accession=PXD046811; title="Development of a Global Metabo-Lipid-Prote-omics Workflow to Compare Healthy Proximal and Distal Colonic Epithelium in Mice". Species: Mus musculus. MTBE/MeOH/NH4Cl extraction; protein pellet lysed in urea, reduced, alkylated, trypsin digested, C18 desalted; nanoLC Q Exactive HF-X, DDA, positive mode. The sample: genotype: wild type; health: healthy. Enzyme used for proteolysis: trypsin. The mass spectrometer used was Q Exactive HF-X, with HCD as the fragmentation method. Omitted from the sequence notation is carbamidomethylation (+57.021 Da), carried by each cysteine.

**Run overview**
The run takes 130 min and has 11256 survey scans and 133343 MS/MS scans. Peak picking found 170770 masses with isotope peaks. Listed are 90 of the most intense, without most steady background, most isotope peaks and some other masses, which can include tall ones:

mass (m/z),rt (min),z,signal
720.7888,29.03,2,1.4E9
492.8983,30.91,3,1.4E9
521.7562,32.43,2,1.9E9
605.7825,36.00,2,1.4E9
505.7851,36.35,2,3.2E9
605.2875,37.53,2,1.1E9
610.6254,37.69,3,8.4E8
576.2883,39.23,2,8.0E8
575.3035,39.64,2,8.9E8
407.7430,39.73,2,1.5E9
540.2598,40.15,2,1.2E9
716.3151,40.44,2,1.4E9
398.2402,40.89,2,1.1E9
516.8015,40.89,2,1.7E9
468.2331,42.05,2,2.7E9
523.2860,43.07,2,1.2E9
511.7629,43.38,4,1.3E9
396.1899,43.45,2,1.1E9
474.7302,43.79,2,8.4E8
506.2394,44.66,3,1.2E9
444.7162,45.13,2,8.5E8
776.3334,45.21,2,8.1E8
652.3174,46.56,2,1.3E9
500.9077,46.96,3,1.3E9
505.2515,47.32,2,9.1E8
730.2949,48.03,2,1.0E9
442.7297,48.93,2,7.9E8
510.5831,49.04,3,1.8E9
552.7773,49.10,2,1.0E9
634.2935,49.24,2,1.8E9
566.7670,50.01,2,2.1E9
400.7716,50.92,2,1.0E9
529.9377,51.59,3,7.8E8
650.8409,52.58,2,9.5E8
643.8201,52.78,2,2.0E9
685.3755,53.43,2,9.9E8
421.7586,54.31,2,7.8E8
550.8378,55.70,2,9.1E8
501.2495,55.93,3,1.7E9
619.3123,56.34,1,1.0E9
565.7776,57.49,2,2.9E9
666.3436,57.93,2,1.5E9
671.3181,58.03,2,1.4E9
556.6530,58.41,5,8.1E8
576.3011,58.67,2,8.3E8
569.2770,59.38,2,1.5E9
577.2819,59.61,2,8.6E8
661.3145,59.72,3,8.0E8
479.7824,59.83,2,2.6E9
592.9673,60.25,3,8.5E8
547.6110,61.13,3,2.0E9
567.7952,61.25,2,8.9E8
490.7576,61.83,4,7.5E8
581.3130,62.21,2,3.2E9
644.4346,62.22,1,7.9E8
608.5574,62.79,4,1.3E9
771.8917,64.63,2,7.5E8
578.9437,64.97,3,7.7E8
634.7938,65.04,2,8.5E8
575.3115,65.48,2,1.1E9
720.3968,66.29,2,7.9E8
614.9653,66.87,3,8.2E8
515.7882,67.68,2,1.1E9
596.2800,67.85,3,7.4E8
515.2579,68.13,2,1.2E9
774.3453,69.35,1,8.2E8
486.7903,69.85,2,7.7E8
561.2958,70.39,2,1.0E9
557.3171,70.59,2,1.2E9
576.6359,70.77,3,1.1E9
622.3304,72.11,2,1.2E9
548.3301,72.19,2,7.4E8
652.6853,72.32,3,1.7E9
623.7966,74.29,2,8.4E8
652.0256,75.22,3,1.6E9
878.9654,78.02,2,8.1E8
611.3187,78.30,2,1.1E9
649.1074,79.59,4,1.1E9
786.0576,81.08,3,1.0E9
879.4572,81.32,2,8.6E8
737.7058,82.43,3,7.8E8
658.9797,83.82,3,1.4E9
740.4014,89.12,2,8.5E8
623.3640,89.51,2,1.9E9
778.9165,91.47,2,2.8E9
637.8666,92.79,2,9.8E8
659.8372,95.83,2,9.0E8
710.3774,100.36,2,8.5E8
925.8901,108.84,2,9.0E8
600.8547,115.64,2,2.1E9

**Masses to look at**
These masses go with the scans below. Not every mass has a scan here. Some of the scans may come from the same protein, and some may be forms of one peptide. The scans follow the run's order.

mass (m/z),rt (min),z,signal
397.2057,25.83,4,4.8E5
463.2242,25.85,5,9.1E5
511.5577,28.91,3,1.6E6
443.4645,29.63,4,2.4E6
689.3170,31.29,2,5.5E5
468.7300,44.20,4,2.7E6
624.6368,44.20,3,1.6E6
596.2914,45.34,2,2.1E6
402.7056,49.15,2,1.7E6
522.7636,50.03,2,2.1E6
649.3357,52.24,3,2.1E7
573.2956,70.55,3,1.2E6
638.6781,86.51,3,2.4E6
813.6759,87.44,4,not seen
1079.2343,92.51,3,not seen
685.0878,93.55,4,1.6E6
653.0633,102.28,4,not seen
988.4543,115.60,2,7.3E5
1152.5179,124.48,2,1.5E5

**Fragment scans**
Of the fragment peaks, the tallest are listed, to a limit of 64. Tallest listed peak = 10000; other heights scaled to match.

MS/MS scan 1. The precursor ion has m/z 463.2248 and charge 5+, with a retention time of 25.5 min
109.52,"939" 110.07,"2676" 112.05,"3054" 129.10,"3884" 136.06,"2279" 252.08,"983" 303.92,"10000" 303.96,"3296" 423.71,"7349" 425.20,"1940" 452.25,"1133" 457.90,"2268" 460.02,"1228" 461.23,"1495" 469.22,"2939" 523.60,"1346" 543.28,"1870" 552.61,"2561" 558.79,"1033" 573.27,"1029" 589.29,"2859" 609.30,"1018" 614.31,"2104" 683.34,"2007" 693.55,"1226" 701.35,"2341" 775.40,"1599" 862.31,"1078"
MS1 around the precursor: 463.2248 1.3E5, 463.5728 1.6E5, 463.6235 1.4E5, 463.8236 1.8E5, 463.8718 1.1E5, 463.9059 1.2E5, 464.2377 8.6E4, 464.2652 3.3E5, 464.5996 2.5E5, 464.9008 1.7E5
Ion assignments: -
Shortlist: unassigned

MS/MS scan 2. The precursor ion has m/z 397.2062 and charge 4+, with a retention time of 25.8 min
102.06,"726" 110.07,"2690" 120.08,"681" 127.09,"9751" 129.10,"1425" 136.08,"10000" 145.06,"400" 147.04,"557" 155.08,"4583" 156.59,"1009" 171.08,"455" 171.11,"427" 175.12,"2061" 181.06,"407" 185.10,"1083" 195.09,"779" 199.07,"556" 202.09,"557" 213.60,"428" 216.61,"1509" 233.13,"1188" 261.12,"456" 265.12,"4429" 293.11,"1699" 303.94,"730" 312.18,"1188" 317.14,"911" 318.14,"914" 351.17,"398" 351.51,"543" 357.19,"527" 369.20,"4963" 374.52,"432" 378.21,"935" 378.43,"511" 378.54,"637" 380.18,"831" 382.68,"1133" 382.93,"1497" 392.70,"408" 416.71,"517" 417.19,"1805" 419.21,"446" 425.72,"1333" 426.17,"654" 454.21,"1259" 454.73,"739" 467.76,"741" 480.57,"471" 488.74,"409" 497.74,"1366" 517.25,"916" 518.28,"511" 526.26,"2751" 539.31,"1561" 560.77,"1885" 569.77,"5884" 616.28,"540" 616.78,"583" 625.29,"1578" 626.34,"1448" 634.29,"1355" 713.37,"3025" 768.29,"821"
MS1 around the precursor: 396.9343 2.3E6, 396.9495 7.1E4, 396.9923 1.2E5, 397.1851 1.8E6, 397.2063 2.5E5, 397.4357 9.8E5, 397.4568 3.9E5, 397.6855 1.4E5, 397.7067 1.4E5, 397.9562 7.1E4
Ion assignments: y9^2 467.76 | y9^3 312.18 | y10^2 +T 518.28 | y11^3 +P 378.21 | b2 +CR 317.14 | b3 +H 454.21 | b11^3 419.21 | b13^3 +PS 480.57 | y1-H2O 129.10 | y12-H2O^2 626.34 | b5-H2O 634.29 | b5-NH3^2 318.14 | parent-H2O^4 392.70 | Imm-H 110.07 | Imm-F 120.08
Shortlist:
1) CRHPTGGSFVRPSK: 90%
Source protein: Tubulin-specific chaperone E (Tbce, Q8CIV8)

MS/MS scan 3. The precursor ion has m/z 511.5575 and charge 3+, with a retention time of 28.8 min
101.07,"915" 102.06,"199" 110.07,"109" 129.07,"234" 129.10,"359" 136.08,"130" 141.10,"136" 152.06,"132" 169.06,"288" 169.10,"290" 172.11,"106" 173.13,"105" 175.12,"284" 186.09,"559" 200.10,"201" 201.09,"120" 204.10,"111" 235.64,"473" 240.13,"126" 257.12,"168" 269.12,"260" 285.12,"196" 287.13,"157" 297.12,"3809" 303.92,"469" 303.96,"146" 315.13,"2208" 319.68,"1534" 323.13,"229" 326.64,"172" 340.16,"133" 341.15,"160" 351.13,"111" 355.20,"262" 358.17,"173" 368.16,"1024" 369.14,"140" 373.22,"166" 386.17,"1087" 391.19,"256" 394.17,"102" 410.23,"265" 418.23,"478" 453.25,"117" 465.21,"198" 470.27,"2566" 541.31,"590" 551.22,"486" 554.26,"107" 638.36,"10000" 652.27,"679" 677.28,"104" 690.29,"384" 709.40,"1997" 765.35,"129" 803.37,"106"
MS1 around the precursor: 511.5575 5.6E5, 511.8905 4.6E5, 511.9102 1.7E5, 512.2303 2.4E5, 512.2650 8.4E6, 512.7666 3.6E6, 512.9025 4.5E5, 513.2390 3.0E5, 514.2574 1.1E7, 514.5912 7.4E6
Ion assignments: -
Shortlist: no peptide assigned
Some peaks fit a peptide that may have been co-isolated: EGQAPAPPTR [z=2] - y1 175.12 | b3 315.13 | y3 373.22 | b4 386.17 | y4 470.27 | y5 541.31 | b6 554.26 | y6 638.36 | y7 709.40

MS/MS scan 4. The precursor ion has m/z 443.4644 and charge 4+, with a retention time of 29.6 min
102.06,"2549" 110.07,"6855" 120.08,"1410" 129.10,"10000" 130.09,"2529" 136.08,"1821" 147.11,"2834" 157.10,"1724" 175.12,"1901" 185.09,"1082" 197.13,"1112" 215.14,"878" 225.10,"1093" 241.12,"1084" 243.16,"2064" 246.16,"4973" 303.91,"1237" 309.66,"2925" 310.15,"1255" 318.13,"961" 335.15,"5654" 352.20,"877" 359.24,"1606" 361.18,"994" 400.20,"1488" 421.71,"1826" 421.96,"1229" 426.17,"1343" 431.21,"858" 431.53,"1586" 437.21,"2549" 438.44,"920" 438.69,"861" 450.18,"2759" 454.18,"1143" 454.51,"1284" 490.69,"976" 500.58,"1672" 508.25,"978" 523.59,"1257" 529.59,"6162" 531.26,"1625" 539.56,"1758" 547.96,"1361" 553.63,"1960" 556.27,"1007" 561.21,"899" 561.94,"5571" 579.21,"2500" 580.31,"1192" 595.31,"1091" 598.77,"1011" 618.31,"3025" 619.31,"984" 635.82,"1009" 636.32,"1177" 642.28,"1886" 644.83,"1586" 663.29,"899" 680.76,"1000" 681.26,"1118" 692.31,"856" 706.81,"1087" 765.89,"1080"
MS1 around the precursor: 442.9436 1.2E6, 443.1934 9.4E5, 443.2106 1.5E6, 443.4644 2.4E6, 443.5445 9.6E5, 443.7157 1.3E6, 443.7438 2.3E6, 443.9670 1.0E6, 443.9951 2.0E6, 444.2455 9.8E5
Ion assignments: y1 +R 175.12 | y2 +A 246.16 | y3 +L 359.24 | y13^3 500.58 | y14^3 +S 529.59 | y15^3 +P 561.94 | y15^4 421.71 | b2 +SP 185.09 | b12^2 642.28 | b13^2 +E 706.81 | a2 157.10 | Imm-E 102.06 | y15^4 isotope 421.96
Shortlist:
1) SPSPGRREEDGDELAR: 99%
Source protein: Oxygen-dependent coproporphyrinogen-III oxidase, mitochondrial (Cpox, P36552)

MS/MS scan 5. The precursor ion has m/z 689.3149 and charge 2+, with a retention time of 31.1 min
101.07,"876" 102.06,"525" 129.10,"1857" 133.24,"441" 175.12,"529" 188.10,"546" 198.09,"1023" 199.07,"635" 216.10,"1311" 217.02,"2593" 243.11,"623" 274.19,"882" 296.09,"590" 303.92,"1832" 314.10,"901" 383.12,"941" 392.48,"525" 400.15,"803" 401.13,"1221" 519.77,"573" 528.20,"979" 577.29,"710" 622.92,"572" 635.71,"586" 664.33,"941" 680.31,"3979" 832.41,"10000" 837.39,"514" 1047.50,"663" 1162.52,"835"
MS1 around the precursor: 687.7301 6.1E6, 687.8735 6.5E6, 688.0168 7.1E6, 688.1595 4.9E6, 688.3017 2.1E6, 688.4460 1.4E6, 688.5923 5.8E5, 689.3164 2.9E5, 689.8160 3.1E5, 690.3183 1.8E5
Ion assignments: y1 +R 175.12 | y5 577.29 | y6 +S 664.33 | y8 +PA 832.41 | y10 +SQ 1047.50 | y11 +D 1162.52 | b2 +QS 216.10 | b2-H2O 198.09 | b2-NH3 199.07 | b3-NH3 314.10 | b4-H2O 400.15 | b4-NH3 401.13 | b5-H2O 528.20 | a1 101.07 | a2 188.10 | parent-H2O^2 680.31
Shortlist:
1) QSDSQPASDSLSR: 99%
Source protein: Pleckstrin homology domain-containing family A member 1 (Plekha1, Q8BUL6)

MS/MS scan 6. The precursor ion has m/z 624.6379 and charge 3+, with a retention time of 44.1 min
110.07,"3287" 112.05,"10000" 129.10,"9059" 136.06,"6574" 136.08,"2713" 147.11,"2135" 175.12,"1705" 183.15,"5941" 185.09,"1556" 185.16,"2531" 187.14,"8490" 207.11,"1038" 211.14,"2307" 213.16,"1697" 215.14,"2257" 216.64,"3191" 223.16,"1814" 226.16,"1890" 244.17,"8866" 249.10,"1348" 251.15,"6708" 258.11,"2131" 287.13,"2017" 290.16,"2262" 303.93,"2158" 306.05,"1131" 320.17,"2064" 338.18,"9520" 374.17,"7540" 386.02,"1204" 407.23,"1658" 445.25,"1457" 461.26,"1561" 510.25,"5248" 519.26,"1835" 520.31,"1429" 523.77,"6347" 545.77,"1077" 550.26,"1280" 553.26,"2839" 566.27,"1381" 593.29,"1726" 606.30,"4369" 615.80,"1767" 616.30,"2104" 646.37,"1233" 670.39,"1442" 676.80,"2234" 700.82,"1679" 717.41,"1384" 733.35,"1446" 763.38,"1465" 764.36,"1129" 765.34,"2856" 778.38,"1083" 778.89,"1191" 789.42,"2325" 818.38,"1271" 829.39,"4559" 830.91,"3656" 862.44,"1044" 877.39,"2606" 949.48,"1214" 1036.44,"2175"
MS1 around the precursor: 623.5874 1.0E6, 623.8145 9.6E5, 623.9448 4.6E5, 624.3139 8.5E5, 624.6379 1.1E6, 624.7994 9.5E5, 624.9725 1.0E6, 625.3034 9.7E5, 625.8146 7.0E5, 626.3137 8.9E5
Ion assignments: y1 +K 147.11 | y2 +P 244.17 | y3 +Y 407.23 | y4 +I 520.31 | y7 +GPD 789.42 | y12^2 700.82 | y13^2 +E 765.34 | y14^2 +K 829.39 | y14^3 553.26 | b2 +TL 215.14 | b7 818.38 | b12^2 676.80 | b13^2 +I 733.35 | y1-H2O 129.10 | y2-H2O 226.16 | y9-NH3^2 519.26 | a2 187.14 | Imm-H 110.07 | Imm-Y 136.08
Shortlist:
1) TLKEACDQHGPDIYPK: 99%
Source protein: Oxygen-dependent coproporphyrinogen-III oxidase, mitochondrial (Cpox, P36552)

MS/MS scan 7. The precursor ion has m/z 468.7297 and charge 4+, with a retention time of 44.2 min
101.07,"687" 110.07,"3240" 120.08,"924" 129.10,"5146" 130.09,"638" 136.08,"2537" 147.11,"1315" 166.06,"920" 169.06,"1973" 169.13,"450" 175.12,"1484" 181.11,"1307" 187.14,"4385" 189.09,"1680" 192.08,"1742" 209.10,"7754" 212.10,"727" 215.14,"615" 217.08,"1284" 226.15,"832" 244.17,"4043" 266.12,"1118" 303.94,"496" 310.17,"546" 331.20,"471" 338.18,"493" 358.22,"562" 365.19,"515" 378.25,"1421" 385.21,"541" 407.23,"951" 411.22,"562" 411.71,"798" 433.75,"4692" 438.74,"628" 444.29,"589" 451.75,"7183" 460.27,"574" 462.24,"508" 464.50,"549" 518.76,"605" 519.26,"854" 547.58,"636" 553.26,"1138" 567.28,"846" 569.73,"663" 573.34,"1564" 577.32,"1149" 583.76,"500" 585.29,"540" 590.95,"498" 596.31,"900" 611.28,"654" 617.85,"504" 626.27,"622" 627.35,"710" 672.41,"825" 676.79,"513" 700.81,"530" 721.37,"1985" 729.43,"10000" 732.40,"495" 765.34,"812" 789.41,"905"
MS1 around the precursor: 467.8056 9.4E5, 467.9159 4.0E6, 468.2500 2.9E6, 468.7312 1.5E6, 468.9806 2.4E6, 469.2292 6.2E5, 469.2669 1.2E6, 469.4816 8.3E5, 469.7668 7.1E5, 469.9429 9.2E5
The same neutral mass as scan 6, in a different charge state and at about the same time. Recurring here: scan 6's b12^2, y1, y2, y3, y7, y12^2, y13^2 and y14^3.
Ion assignments: y1 +K 147.11 | y2 +P 244.17 | y3 +Y 407.23 | y6 +PDI 732.40 | y7 +G 789.41 | y10^2 +DQH 585.29 | y12^2 +AC 700.81 | y13^2 +E 765.34 | y14^3 +K 553.26 | y15^3 +L 590.95 | b2 +TL 215.14 | b12^2 676.79 | y1-H2O 129.10 | y1-NH3 130.09 | y2-H2O 226.15 | y9-H2O^2 518.76 | y9-NH3^2 519.26 | a2 187.14 | Imm-Q 101.07 | Imm-H 110.07 | Imm-Y 136.08
Shortlist:
1) TLKEACDQHGPDIYPK: 99%
Source protein: Oxygen-dependent coproporphyrinogen-III oxidase, mitochondrial (Cpox, P36552)

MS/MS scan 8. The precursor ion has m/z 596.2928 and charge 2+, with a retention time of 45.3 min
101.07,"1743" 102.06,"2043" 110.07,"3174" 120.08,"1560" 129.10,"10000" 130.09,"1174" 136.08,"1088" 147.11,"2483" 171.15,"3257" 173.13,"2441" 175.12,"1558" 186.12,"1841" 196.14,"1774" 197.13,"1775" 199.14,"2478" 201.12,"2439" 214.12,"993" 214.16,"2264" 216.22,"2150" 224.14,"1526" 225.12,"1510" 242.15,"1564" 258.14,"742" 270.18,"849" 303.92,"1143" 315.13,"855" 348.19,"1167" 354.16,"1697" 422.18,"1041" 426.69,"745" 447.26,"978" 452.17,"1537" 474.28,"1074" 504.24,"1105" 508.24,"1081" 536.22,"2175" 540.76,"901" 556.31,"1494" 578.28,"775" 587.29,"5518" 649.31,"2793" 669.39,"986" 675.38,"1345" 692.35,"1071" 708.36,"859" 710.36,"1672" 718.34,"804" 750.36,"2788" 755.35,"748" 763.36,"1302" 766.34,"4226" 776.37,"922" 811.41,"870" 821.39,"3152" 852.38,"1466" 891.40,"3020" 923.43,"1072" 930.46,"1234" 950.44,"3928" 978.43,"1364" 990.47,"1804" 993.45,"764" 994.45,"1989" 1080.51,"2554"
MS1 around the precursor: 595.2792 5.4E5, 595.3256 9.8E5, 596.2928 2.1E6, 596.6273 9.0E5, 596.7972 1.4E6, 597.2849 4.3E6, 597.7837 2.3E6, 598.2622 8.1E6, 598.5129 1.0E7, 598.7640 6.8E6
Ion assignments: y1 +R 175.12 | y3 +SC 422.18 | y4 +N 536.22 | y5 +L 649.31 | y6 +T 750.36 | y7 +A 821.39 | y8 +E 950.44 | b2 +QL 242.15 | b2-H2O 224.14 | b2-NH3 225.12 | b3-NH3 354.16 | a1 101.07 | a2 214.16 | parent-H2O^2 587.29 | Imm-E 102.06
Shortlist:
1) QLEATLNSCR: 99%
Source protein: Protein Hook homolog 2 (Hook2, Q7TMK6)

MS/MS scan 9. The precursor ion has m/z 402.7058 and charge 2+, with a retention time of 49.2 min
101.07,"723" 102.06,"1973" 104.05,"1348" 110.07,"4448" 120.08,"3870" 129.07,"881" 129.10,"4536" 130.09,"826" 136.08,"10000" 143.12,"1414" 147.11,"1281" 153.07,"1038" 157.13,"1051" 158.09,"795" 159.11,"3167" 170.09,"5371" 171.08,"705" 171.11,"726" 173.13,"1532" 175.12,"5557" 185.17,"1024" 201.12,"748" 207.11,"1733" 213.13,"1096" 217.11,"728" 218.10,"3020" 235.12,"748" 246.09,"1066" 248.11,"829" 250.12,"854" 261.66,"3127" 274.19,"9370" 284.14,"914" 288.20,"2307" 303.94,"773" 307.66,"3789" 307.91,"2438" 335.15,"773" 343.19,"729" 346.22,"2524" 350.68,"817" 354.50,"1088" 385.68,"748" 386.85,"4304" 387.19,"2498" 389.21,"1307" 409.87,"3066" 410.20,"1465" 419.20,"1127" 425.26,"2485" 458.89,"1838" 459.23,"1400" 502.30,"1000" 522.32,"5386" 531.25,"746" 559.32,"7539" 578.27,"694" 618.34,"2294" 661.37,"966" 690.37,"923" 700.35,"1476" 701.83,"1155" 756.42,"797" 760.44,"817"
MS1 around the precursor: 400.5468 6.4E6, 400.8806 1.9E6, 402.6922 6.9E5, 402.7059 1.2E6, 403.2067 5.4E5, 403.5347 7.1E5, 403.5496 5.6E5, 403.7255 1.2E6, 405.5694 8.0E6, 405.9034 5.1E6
Ion assignments: y1 +R 175.12 | y2 +V 274.19 | y3 +D 389.21 | y4 +I 502.30 | y5 +G 559.32 | y6 +M 690.37 | b2 +NM 246.09 | y1-NH3 158.09 | a2 218.10 | Imm-M 104.05
Shortlist:
1) NMGIDVR: 99%
Source protein: Protein arginine methyltransferase NDUFAF7, mitochondrial (Ndufaf7, Q9CWG8)

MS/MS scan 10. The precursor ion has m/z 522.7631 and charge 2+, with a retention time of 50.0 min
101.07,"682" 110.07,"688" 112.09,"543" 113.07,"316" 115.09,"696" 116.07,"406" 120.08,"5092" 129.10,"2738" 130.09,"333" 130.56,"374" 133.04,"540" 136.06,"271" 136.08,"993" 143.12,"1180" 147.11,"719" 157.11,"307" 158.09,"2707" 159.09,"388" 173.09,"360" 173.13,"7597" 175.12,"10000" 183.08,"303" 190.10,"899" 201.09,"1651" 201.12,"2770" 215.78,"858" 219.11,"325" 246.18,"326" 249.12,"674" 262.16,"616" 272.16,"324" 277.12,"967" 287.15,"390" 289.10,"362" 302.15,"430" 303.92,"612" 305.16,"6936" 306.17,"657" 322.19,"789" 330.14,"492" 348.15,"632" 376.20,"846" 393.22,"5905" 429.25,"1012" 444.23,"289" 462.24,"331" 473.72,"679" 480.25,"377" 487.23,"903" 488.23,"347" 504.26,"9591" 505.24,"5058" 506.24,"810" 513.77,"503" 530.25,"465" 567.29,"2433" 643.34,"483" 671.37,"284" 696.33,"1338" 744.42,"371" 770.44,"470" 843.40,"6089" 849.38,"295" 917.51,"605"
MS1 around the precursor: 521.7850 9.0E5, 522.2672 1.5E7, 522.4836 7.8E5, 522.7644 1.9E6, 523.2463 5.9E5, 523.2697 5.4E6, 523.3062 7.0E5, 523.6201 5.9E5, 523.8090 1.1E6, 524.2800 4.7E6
Ion assignments: y1 +R 175.12 | y4 +PEE 530.25 | y5 +L 643.34 | b2 +CQ 289.10 | y1-H2O 157.11 | y1-NH3 158.09 | a1 133.04 | Imm-Q 101.07 | Imm-R-NH3 112.09
Shortlist:
1) CQILPEER: 60%
2) TVFEYQTR picked at isotope +1: 15%
3) something else: 25%
Source protein: Tubulin-specific chaperone E (Tbce, Q8CIV8), if the peptide is right
Looks chimeric with: KFVEIPGQK [z=2] - y1 147.11 | y4 429.25 | y6 671.37 | y7 770.44 | y8 917.51

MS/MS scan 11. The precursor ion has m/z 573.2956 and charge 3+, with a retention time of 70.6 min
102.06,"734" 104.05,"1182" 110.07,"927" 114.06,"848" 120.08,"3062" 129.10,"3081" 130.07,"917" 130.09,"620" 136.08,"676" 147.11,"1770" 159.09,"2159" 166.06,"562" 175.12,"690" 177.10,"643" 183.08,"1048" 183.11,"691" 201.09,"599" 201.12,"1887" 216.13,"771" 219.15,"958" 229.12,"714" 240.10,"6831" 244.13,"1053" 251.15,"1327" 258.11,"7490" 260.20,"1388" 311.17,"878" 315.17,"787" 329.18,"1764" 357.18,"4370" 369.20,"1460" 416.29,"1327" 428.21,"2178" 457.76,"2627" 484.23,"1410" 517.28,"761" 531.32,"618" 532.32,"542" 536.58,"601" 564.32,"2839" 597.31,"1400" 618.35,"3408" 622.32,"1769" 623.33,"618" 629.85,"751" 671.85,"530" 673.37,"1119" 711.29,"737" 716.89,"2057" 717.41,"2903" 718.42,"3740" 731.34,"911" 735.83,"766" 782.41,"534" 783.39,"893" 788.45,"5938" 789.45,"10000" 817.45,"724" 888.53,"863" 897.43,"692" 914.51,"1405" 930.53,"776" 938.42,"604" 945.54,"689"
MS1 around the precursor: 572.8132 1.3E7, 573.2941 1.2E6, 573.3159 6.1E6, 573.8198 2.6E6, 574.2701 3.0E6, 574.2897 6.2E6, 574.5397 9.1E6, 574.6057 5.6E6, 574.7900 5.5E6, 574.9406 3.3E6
Ion assignments: y1 +R 175.12 | y4 +DKL 531.32 | y5 +S 618.35 | y7 +QA 817.45 | y8 +P 914.51 | y8^2 457.76 | y11^2 +DVD 622.32 | y12^2 +V 671.85 | b2 +EV 229.12 | a1 102.06 | a2 201.12 | Imm-F 120.08
Shortlist:
1) EVFVDVDPQASDKLR: 99%
Source protein: Protein arginine methyltransferase NDUFAF7, mitochondrial (Ndufaf7, Q9CWG8)
Looks chimeric with: LHTDDELNWLDHGR [z=3] - b2 251.15 | y3 369.20 | y4 484.23 | y5 597.31 | b6 711.29 | y6 783.39 | y7 897.43 | b8 938.42

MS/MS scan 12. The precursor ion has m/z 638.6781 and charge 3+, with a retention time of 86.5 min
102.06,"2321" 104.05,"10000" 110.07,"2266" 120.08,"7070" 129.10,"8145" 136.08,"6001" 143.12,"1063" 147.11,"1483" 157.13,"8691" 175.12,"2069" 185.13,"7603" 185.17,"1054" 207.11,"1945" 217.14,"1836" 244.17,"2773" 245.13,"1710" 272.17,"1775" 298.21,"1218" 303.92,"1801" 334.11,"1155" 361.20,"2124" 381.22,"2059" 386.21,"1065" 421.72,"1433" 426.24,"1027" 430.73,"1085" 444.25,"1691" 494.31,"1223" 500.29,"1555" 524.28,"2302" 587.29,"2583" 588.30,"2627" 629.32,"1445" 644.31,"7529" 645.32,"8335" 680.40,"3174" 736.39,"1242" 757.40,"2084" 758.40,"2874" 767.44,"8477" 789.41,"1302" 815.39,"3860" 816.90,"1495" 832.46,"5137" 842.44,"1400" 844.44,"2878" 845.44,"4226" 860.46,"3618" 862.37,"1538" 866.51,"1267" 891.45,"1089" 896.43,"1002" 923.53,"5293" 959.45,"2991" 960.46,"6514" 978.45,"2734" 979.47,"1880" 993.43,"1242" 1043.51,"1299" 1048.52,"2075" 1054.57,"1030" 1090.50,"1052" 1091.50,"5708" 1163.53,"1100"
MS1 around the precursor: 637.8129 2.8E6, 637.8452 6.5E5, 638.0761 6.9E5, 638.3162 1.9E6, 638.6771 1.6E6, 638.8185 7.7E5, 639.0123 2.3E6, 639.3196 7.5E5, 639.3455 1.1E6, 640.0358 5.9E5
Ion assignments: y1 +K 147.11 | y2 +P 244.17 | y3 +H 381.22 | y4 +I 494.31 | y6 +SV 680.40 | y7 +S 767.44 | y8 +V 866.51 | y9 +G 923.53 | y10 +M 1054.57 | b4 444.25 | b7 +PFT 789.41 | b8 +A 860.46 | b8^2 430.73 | b10 +MG 1048.52 | y1-H2O 129.10 | b4-H2O 426.24 | b7-H2O^2 386.21 | b8-H2O 842.44 | b8-H2O^2 421.72 | b15-H2O^2 758.40 | a8 832.46 | Imm-M 104.05 | Imm-H 110.07 | Imm-F 120.08
Shortlist:
1) DSKLPFTAMGVSSVIHPK: 99%
Source protein: Oxygen-dependent coproporphyrinogen-III oxidase, mitochondrial (Cpox, P36552)
Looks chimeric with: ALMDSLGPEWR [z=2] - y1 175.12 | b2 185.13 | y2 361.20 | y5 644.31 | y6 757.40 | y7 844.44 | y8 959.45 | y9 1090.50

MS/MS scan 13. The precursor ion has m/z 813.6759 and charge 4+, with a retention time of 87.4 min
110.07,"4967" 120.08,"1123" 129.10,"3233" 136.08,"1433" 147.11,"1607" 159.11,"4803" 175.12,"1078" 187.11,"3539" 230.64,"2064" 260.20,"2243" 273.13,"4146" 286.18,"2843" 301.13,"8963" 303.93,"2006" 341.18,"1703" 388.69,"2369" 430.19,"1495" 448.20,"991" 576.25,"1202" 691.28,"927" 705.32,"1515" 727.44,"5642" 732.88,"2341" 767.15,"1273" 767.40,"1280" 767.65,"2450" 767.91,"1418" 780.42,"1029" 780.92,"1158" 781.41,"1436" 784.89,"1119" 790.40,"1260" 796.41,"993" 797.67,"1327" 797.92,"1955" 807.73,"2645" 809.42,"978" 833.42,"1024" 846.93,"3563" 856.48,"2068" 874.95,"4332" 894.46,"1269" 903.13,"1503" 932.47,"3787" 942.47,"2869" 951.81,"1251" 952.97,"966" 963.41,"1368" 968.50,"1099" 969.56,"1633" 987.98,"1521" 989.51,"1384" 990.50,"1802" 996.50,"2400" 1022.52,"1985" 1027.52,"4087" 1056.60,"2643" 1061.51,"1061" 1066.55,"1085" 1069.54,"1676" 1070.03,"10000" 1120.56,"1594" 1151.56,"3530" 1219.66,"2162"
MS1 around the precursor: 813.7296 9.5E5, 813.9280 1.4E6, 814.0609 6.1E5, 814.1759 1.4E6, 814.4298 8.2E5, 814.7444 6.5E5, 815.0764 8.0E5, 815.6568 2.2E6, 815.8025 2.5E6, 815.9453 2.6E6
Ion assignments: y1 +K 147.11 | y2 +L 260.20 | y7 727.44 | y8 +E 856.48 | y9 +L 969.56 | y10 +S 1056.60 | y11 +Y 1219.66 | y14^2 +PDK 780.42 | y16^2 +PM 894.46 | y22^3 790.40 | y26^3 951.81 | y27^3 +L 989.51 | y28^3 +V 1022.52 | y28^4 767.15 | b2 +SV 187.11 | b3 +V 286.18 | b14^2 732.88 | b15^2 +P 781.41 | b16^2 +M 846.93 | b18^2 +PD 952.97 | y1-H2O 129.10 | y20-H2O^2 1069.54 | y20-NH3^2 1070.03 | a2 159.11 | parent-CH4SO^4 797.67 | parent-NH3^4 809.42 | int PDK 341.18 | Imm-H 110.07 | Imm-Y 136.08 | y28^4 isotope 767.40 | y28^4 2nd isotope 767.65 | y28^4 3rd isotope 767.91 | y14^2 isotope 780.92 | parent-CH4SO^4 isotope 797.92
Shortlist:
1) SVVLM(+15.99)SHLGRPDGVPMPDKYSLEPVAAELK: 99%
Source protein: Phosphoglycerate kinase 1 (Pgk1, P09411)

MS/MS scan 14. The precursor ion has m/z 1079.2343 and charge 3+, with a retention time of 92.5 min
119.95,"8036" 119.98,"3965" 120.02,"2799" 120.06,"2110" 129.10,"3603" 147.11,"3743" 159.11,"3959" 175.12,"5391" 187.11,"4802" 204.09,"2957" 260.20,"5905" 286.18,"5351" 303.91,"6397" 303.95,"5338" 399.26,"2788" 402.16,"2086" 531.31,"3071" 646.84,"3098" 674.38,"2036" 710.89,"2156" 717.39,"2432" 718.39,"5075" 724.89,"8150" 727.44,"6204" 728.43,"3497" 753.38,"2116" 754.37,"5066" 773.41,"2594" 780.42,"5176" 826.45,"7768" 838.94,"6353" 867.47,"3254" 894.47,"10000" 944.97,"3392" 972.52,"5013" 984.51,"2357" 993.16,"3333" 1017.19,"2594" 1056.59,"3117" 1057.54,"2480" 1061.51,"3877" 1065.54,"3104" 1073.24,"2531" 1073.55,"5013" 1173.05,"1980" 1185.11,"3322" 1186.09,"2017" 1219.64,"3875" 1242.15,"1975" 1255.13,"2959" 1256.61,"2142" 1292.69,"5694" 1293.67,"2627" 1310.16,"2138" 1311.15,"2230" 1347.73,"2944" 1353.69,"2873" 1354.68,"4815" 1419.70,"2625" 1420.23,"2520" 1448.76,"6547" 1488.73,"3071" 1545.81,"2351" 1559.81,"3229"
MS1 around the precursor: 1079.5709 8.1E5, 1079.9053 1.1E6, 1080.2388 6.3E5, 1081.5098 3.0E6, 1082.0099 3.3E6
Against scan 13, this peptide measures about 15.99 Da lighter. The peaks in common include that scan's b3, y1, y2, y7, y10, y11, y14^2 and y16^2. Moved by the same mass, divided by the ion's charge: that scan's b14^2 to 724.89, b15^2 to 773.41, b16^2 to 838.94, b18^2 to 944.97.
Ion assignments: y1 +K 147.11 | y2 +L 260.20 | y5 +AAE 531.31 | y7 +PV 727.44 | y10 +SLE 1056.59 | y11 +Y 1219.64 | y12 +K 1347.73 | y12^2 674.38 | y14 +PD 1559.81 | y14^2 780.42 | y16^2 +PM 894.47 | y18^2 +GV 972.52 | y22^2 1185.11 | y24^2 +HL 1310.16 | y25^2 +S 1353.69 | b2 +SV 187.11 | b3 +V 286.18 | b4 +L 399.26 | b8 867.47 | b12 1292.69 | b12^2 646.84 | b14 +GV 1448.76 | b14^2 724.89 | b15 +P 1545.81 | b15^2 773.41 | b16^2 +M 838.94 | b18^2 +PD 944.97 | b23^2 1255.13 | b28^2 1488.73 | y1-H2O 129.10 | a2 159.11 | parent-H2O^3 1073.24 | parent-NH3^3 1073.55
Shortlist:
1) SVVLMSHLGRPDGVPMPDKYSLEPVAAELK: 99%
Source protein: Phosphoglycerate kinase 1 (Pgk1, P09411)

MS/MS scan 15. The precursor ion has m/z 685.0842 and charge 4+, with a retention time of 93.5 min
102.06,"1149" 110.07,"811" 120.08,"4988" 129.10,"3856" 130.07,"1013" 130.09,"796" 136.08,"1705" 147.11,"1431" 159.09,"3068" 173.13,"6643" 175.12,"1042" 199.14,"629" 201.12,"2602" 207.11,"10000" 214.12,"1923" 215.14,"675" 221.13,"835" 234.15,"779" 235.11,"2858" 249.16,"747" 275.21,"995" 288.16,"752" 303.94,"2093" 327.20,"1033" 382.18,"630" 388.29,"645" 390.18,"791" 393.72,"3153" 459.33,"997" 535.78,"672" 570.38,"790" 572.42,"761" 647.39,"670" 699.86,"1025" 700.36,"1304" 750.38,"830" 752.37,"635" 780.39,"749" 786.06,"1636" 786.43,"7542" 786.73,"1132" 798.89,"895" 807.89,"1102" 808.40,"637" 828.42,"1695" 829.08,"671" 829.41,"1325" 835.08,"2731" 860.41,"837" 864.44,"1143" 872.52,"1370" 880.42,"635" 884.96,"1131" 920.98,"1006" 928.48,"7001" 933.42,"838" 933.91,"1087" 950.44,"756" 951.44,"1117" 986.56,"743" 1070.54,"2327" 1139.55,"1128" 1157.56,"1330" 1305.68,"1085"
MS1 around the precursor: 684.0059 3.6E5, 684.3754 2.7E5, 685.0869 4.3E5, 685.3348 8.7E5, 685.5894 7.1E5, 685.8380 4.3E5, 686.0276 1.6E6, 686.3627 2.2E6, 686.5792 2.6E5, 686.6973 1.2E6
Ion assignments: y1 +K 147.11 | y2 +K 275.21 | y3 +I 388.29 | y4 +A 459.33 | y5 +L 572.42 | y17^2 1070.54 | y18^3 +D 752.37 | y19^3 +T 786.06 | y20^3 +F 835.08 | b2 +SF 235.11 | b3 +F 382.18 | b15^2 933.42 | y1-H2O 129.10 | y1-NH3 130.09 | a2 207.11 | Imm-E 102.06 | Imm-H 110.07 | Imm-F 120.08 | Imm-W 159.09 | b15^2 isotope 933.91
Shortlist:
1) SFFTDDDKQDHLTWEWNLAIKK: 90%
Source protein: Rho GDP-dissociation inhibitor 2 (Arhgdib, Q61599)
Looks chimeric with: SLSLGGHVGFDSLPDQLVSK [z=3] - b2 201.12 | y2 234.15 | b3 288.16 | y7 786.43 | y9 986.56 | b12 1157.56

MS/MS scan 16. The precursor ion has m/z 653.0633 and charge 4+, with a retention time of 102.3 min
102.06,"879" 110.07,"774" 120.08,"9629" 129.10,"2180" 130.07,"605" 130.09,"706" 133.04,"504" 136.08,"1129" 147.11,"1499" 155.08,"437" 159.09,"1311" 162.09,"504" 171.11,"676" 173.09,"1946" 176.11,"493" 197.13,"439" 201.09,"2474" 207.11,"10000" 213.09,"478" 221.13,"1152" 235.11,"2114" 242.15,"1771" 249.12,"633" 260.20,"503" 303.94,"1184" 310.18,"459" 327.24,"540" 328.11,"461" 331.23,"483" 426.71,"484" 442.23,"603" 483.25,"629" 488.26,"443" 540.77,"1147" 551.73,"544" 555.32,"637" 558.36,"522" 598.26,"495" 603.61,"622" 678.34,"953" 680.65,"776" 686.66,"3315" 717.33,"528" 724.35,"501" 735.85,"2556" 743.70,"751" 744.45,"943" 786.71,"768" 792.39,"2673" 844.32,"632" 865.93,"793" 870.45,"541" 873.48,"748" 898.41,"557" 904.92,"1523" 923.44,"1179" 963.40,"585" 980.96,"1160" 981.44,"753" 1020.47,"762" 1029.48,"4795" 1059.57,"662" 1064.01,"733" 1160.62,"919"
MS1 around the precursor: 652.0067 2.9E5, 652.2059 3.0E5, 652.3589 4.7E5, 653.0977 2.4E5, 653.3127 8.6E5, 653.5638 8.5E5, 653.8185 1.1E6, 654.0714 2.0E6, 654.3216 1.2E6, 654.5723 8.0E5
Compared with scan 15, this peptide measures about 128.08 Da lighter. Shared peaks include scan 15's b2 and y1. Shifted by that mass, divided by the ion's charge: scan 15's y20^3 to 792.39 (y19^3 here).
Ion assignments: y1 +K 147.11 | y2 +I 260.20 | y3 +A 331.23 | y5 +NL 558.36 | y6 +W 744.45 | y7 +E 873.48 | y8 +W 1059.57 | y9 +T 1160.62 | y17^2 1064.01 | y19^3 +FT 792.39 | b2 +SF 235.11 | b5 +FTD 598.26 | y1-H2O 129.10 | y1-NH3 130.09 | a2 207.11 | int FT-CO 221.13 | int FT 249.12 | Imm-E 102.06 | Imm-H 110.07 | Imm-F 120.08 | Imm-W 159.09
Shortlist:
1) SFFTDDDKQDHLTWEWNLAIK: 99%
Source protein: Rho GDP-dissociation inhibitor 2 (Arhgdib, Q61599)

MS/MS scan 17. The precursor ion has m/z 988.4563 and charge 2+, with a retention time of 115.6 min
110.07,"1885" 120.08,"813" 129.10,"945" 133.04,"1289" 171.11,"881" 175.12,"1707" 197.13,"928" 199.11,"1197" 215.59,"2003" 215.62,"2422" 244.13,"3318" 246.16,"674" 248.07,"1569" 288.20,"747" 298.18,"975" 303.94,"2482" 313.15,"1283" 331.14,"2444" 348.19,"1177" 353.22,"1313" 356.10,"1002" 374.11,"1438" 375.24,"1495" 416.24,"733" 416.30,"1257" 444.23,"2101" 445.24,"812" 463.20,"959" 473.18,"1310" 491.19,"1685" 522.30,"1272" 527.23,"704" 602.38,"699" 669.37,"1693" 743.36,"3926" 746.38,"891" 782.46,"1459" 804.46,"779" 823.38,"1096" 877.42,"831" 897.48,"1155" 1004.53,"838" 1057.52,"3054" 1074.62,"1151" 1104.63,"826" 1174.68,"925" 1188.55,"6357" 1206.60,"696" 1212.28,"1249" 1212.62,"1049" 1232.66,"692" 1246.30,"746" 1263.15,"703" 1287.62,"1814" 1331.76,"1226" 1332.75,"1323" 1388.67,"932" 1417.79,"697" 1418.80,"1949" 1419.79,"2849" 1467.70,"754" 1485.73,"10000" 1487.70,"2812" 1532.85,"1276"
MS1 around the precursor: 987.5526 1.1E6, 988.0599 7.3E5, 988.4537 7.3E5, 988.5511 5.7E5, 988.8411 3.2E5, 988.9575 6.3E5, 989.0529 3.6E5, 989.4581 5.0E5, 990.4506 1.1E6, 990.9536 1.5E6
Ion assignments: y1 +R 175.12 | y2 +L 288.20 | y3 +S 375.24 | y4 +F 522.30 | y5 +F 669.37 | y6 +I 782.46 | y7 +D 897.48 | y8 +C 1057.52 | y9 +M 1188.55 | y10 +V 1287.62 | y11 +T 1388.67 | y12 +P 1485.73 | y12^2 743.36 | y13^2 +C 823.38 | b3 +SGV 244.13 | b5 +SC 491.19 | y12-H2O 1467.70 | b4-H2O 313.15 | b5-H2O 473.18 | a5 463.20 | int PT-CO 171.11 | int PT 199.11 | int SC 248.07 | int PTV 298.18 | Imm-F 120.08 | Imm-C(cam) 133.04
Shortlist:
1) SGVSCPTVMCDIFFSLR: 99%
Source protein: Ras GTPase-activating protein 3 (Rasa3, Q60790)

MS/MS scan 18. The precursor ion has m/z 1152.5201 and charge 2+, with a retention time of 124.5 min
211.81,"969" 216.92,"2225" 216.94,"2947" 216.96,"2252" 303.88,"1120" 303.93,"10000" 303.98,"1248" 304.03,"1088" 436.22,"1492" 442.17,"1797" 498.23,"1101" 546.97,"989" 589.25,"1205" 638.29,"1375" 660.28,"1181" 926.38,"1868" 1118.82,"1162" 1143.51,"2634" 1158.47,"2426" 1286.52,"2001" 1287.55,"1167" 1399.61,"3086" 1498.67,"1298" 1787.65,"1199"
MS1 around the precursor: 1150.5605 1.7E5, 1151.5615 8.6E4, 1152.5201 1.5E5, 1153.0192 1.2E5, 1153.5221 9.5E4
Ion assignments: y4 436.22 | y6 +MA 638.29 | y8 +CQ 926.38 | y10 +TM 1158.47 | y11 +Q 1286.52 | y12 +L 1399.61 | y13 +V 1498.67 | b4-NH3 442.17 | b5-NH3 589.25 | b6-NH3 660.28 | parent-H2O^2 1143.51
Shortlist:
1) QGLCFAEVLQTMCQMASSSR: 90%
Source protein: Fibrillin-2 (Fbn2, Q61555)

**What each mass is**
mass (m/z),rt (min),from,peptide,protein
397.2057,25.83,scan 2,CRHPTGGSFVRPSK,Tbce
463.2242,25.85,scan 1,no label,-
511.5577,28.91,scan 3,no label,-
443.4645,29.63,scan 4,SPSPGRREEDGDELAR,Cpox
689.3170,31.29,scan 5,QSDSQPASDSLSR,Plekha1
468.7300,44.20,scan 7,TLKEACDQHGPDIYPK,Cpox
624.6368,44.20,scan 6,TLKEACDQHGPDIYPK,Cpox
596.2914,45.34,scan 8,QLEATLNSCR,Hook2
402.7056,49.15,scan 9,NMGIDVR,Ndufaf7
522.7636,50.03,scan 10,CQILPEER (uncertain),"Tbce, if the peptide is right"
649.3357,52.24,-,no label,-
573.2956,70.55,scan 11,EVFVDVDPQASDKLR,Ndufaf7
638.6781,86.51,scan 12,DSKLPFTAMGVSSVIHPK,Cpox
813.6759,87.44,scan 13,SVVLM(+15.99)SHLGRPDGVPMPDKYSLEPVAAELK,Pgk1
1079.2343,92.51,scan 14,SVVLMSHLGRPDGVPMPDKYSLEPVAAELK,Pgk1
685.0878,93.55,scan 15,SFFTDDDKQDHLTWEWNLAIKK,Arhgdib
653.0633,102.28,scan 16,SFFTDDDKQDHLTWEWNLAIK,Arhgdib
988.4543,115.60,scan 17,SGVSCPTVMCDIFFSLR,Rasa3
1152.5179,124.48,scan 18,QGLCFAEVLQTMCQMASSSR,Fbn2

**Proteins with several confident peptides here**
- Scans 4, 6, 7 and 12: 3 peptides of Oxygen-dependent coproporphyrinogen-III oxidase, mitochondrial (Cpox, P36552). These scans cover residues 99-114, 222-239 and 288-303 of its 443 residues.
- Scans 9 and 11: 2 peptides of Protein arginine methyltransferase NDUFAF7, mitochondrial (Ndufaf7, Q9CWG8). These scans cover residues 230-244 and 357-363 of its 436 residues.
- Scans 15 and 16: 2 peptides of Rho GDP-dissociation inhibitor 2 (Arhgdib, Q61599). These scans cover residues 175-196 of its 200 residues.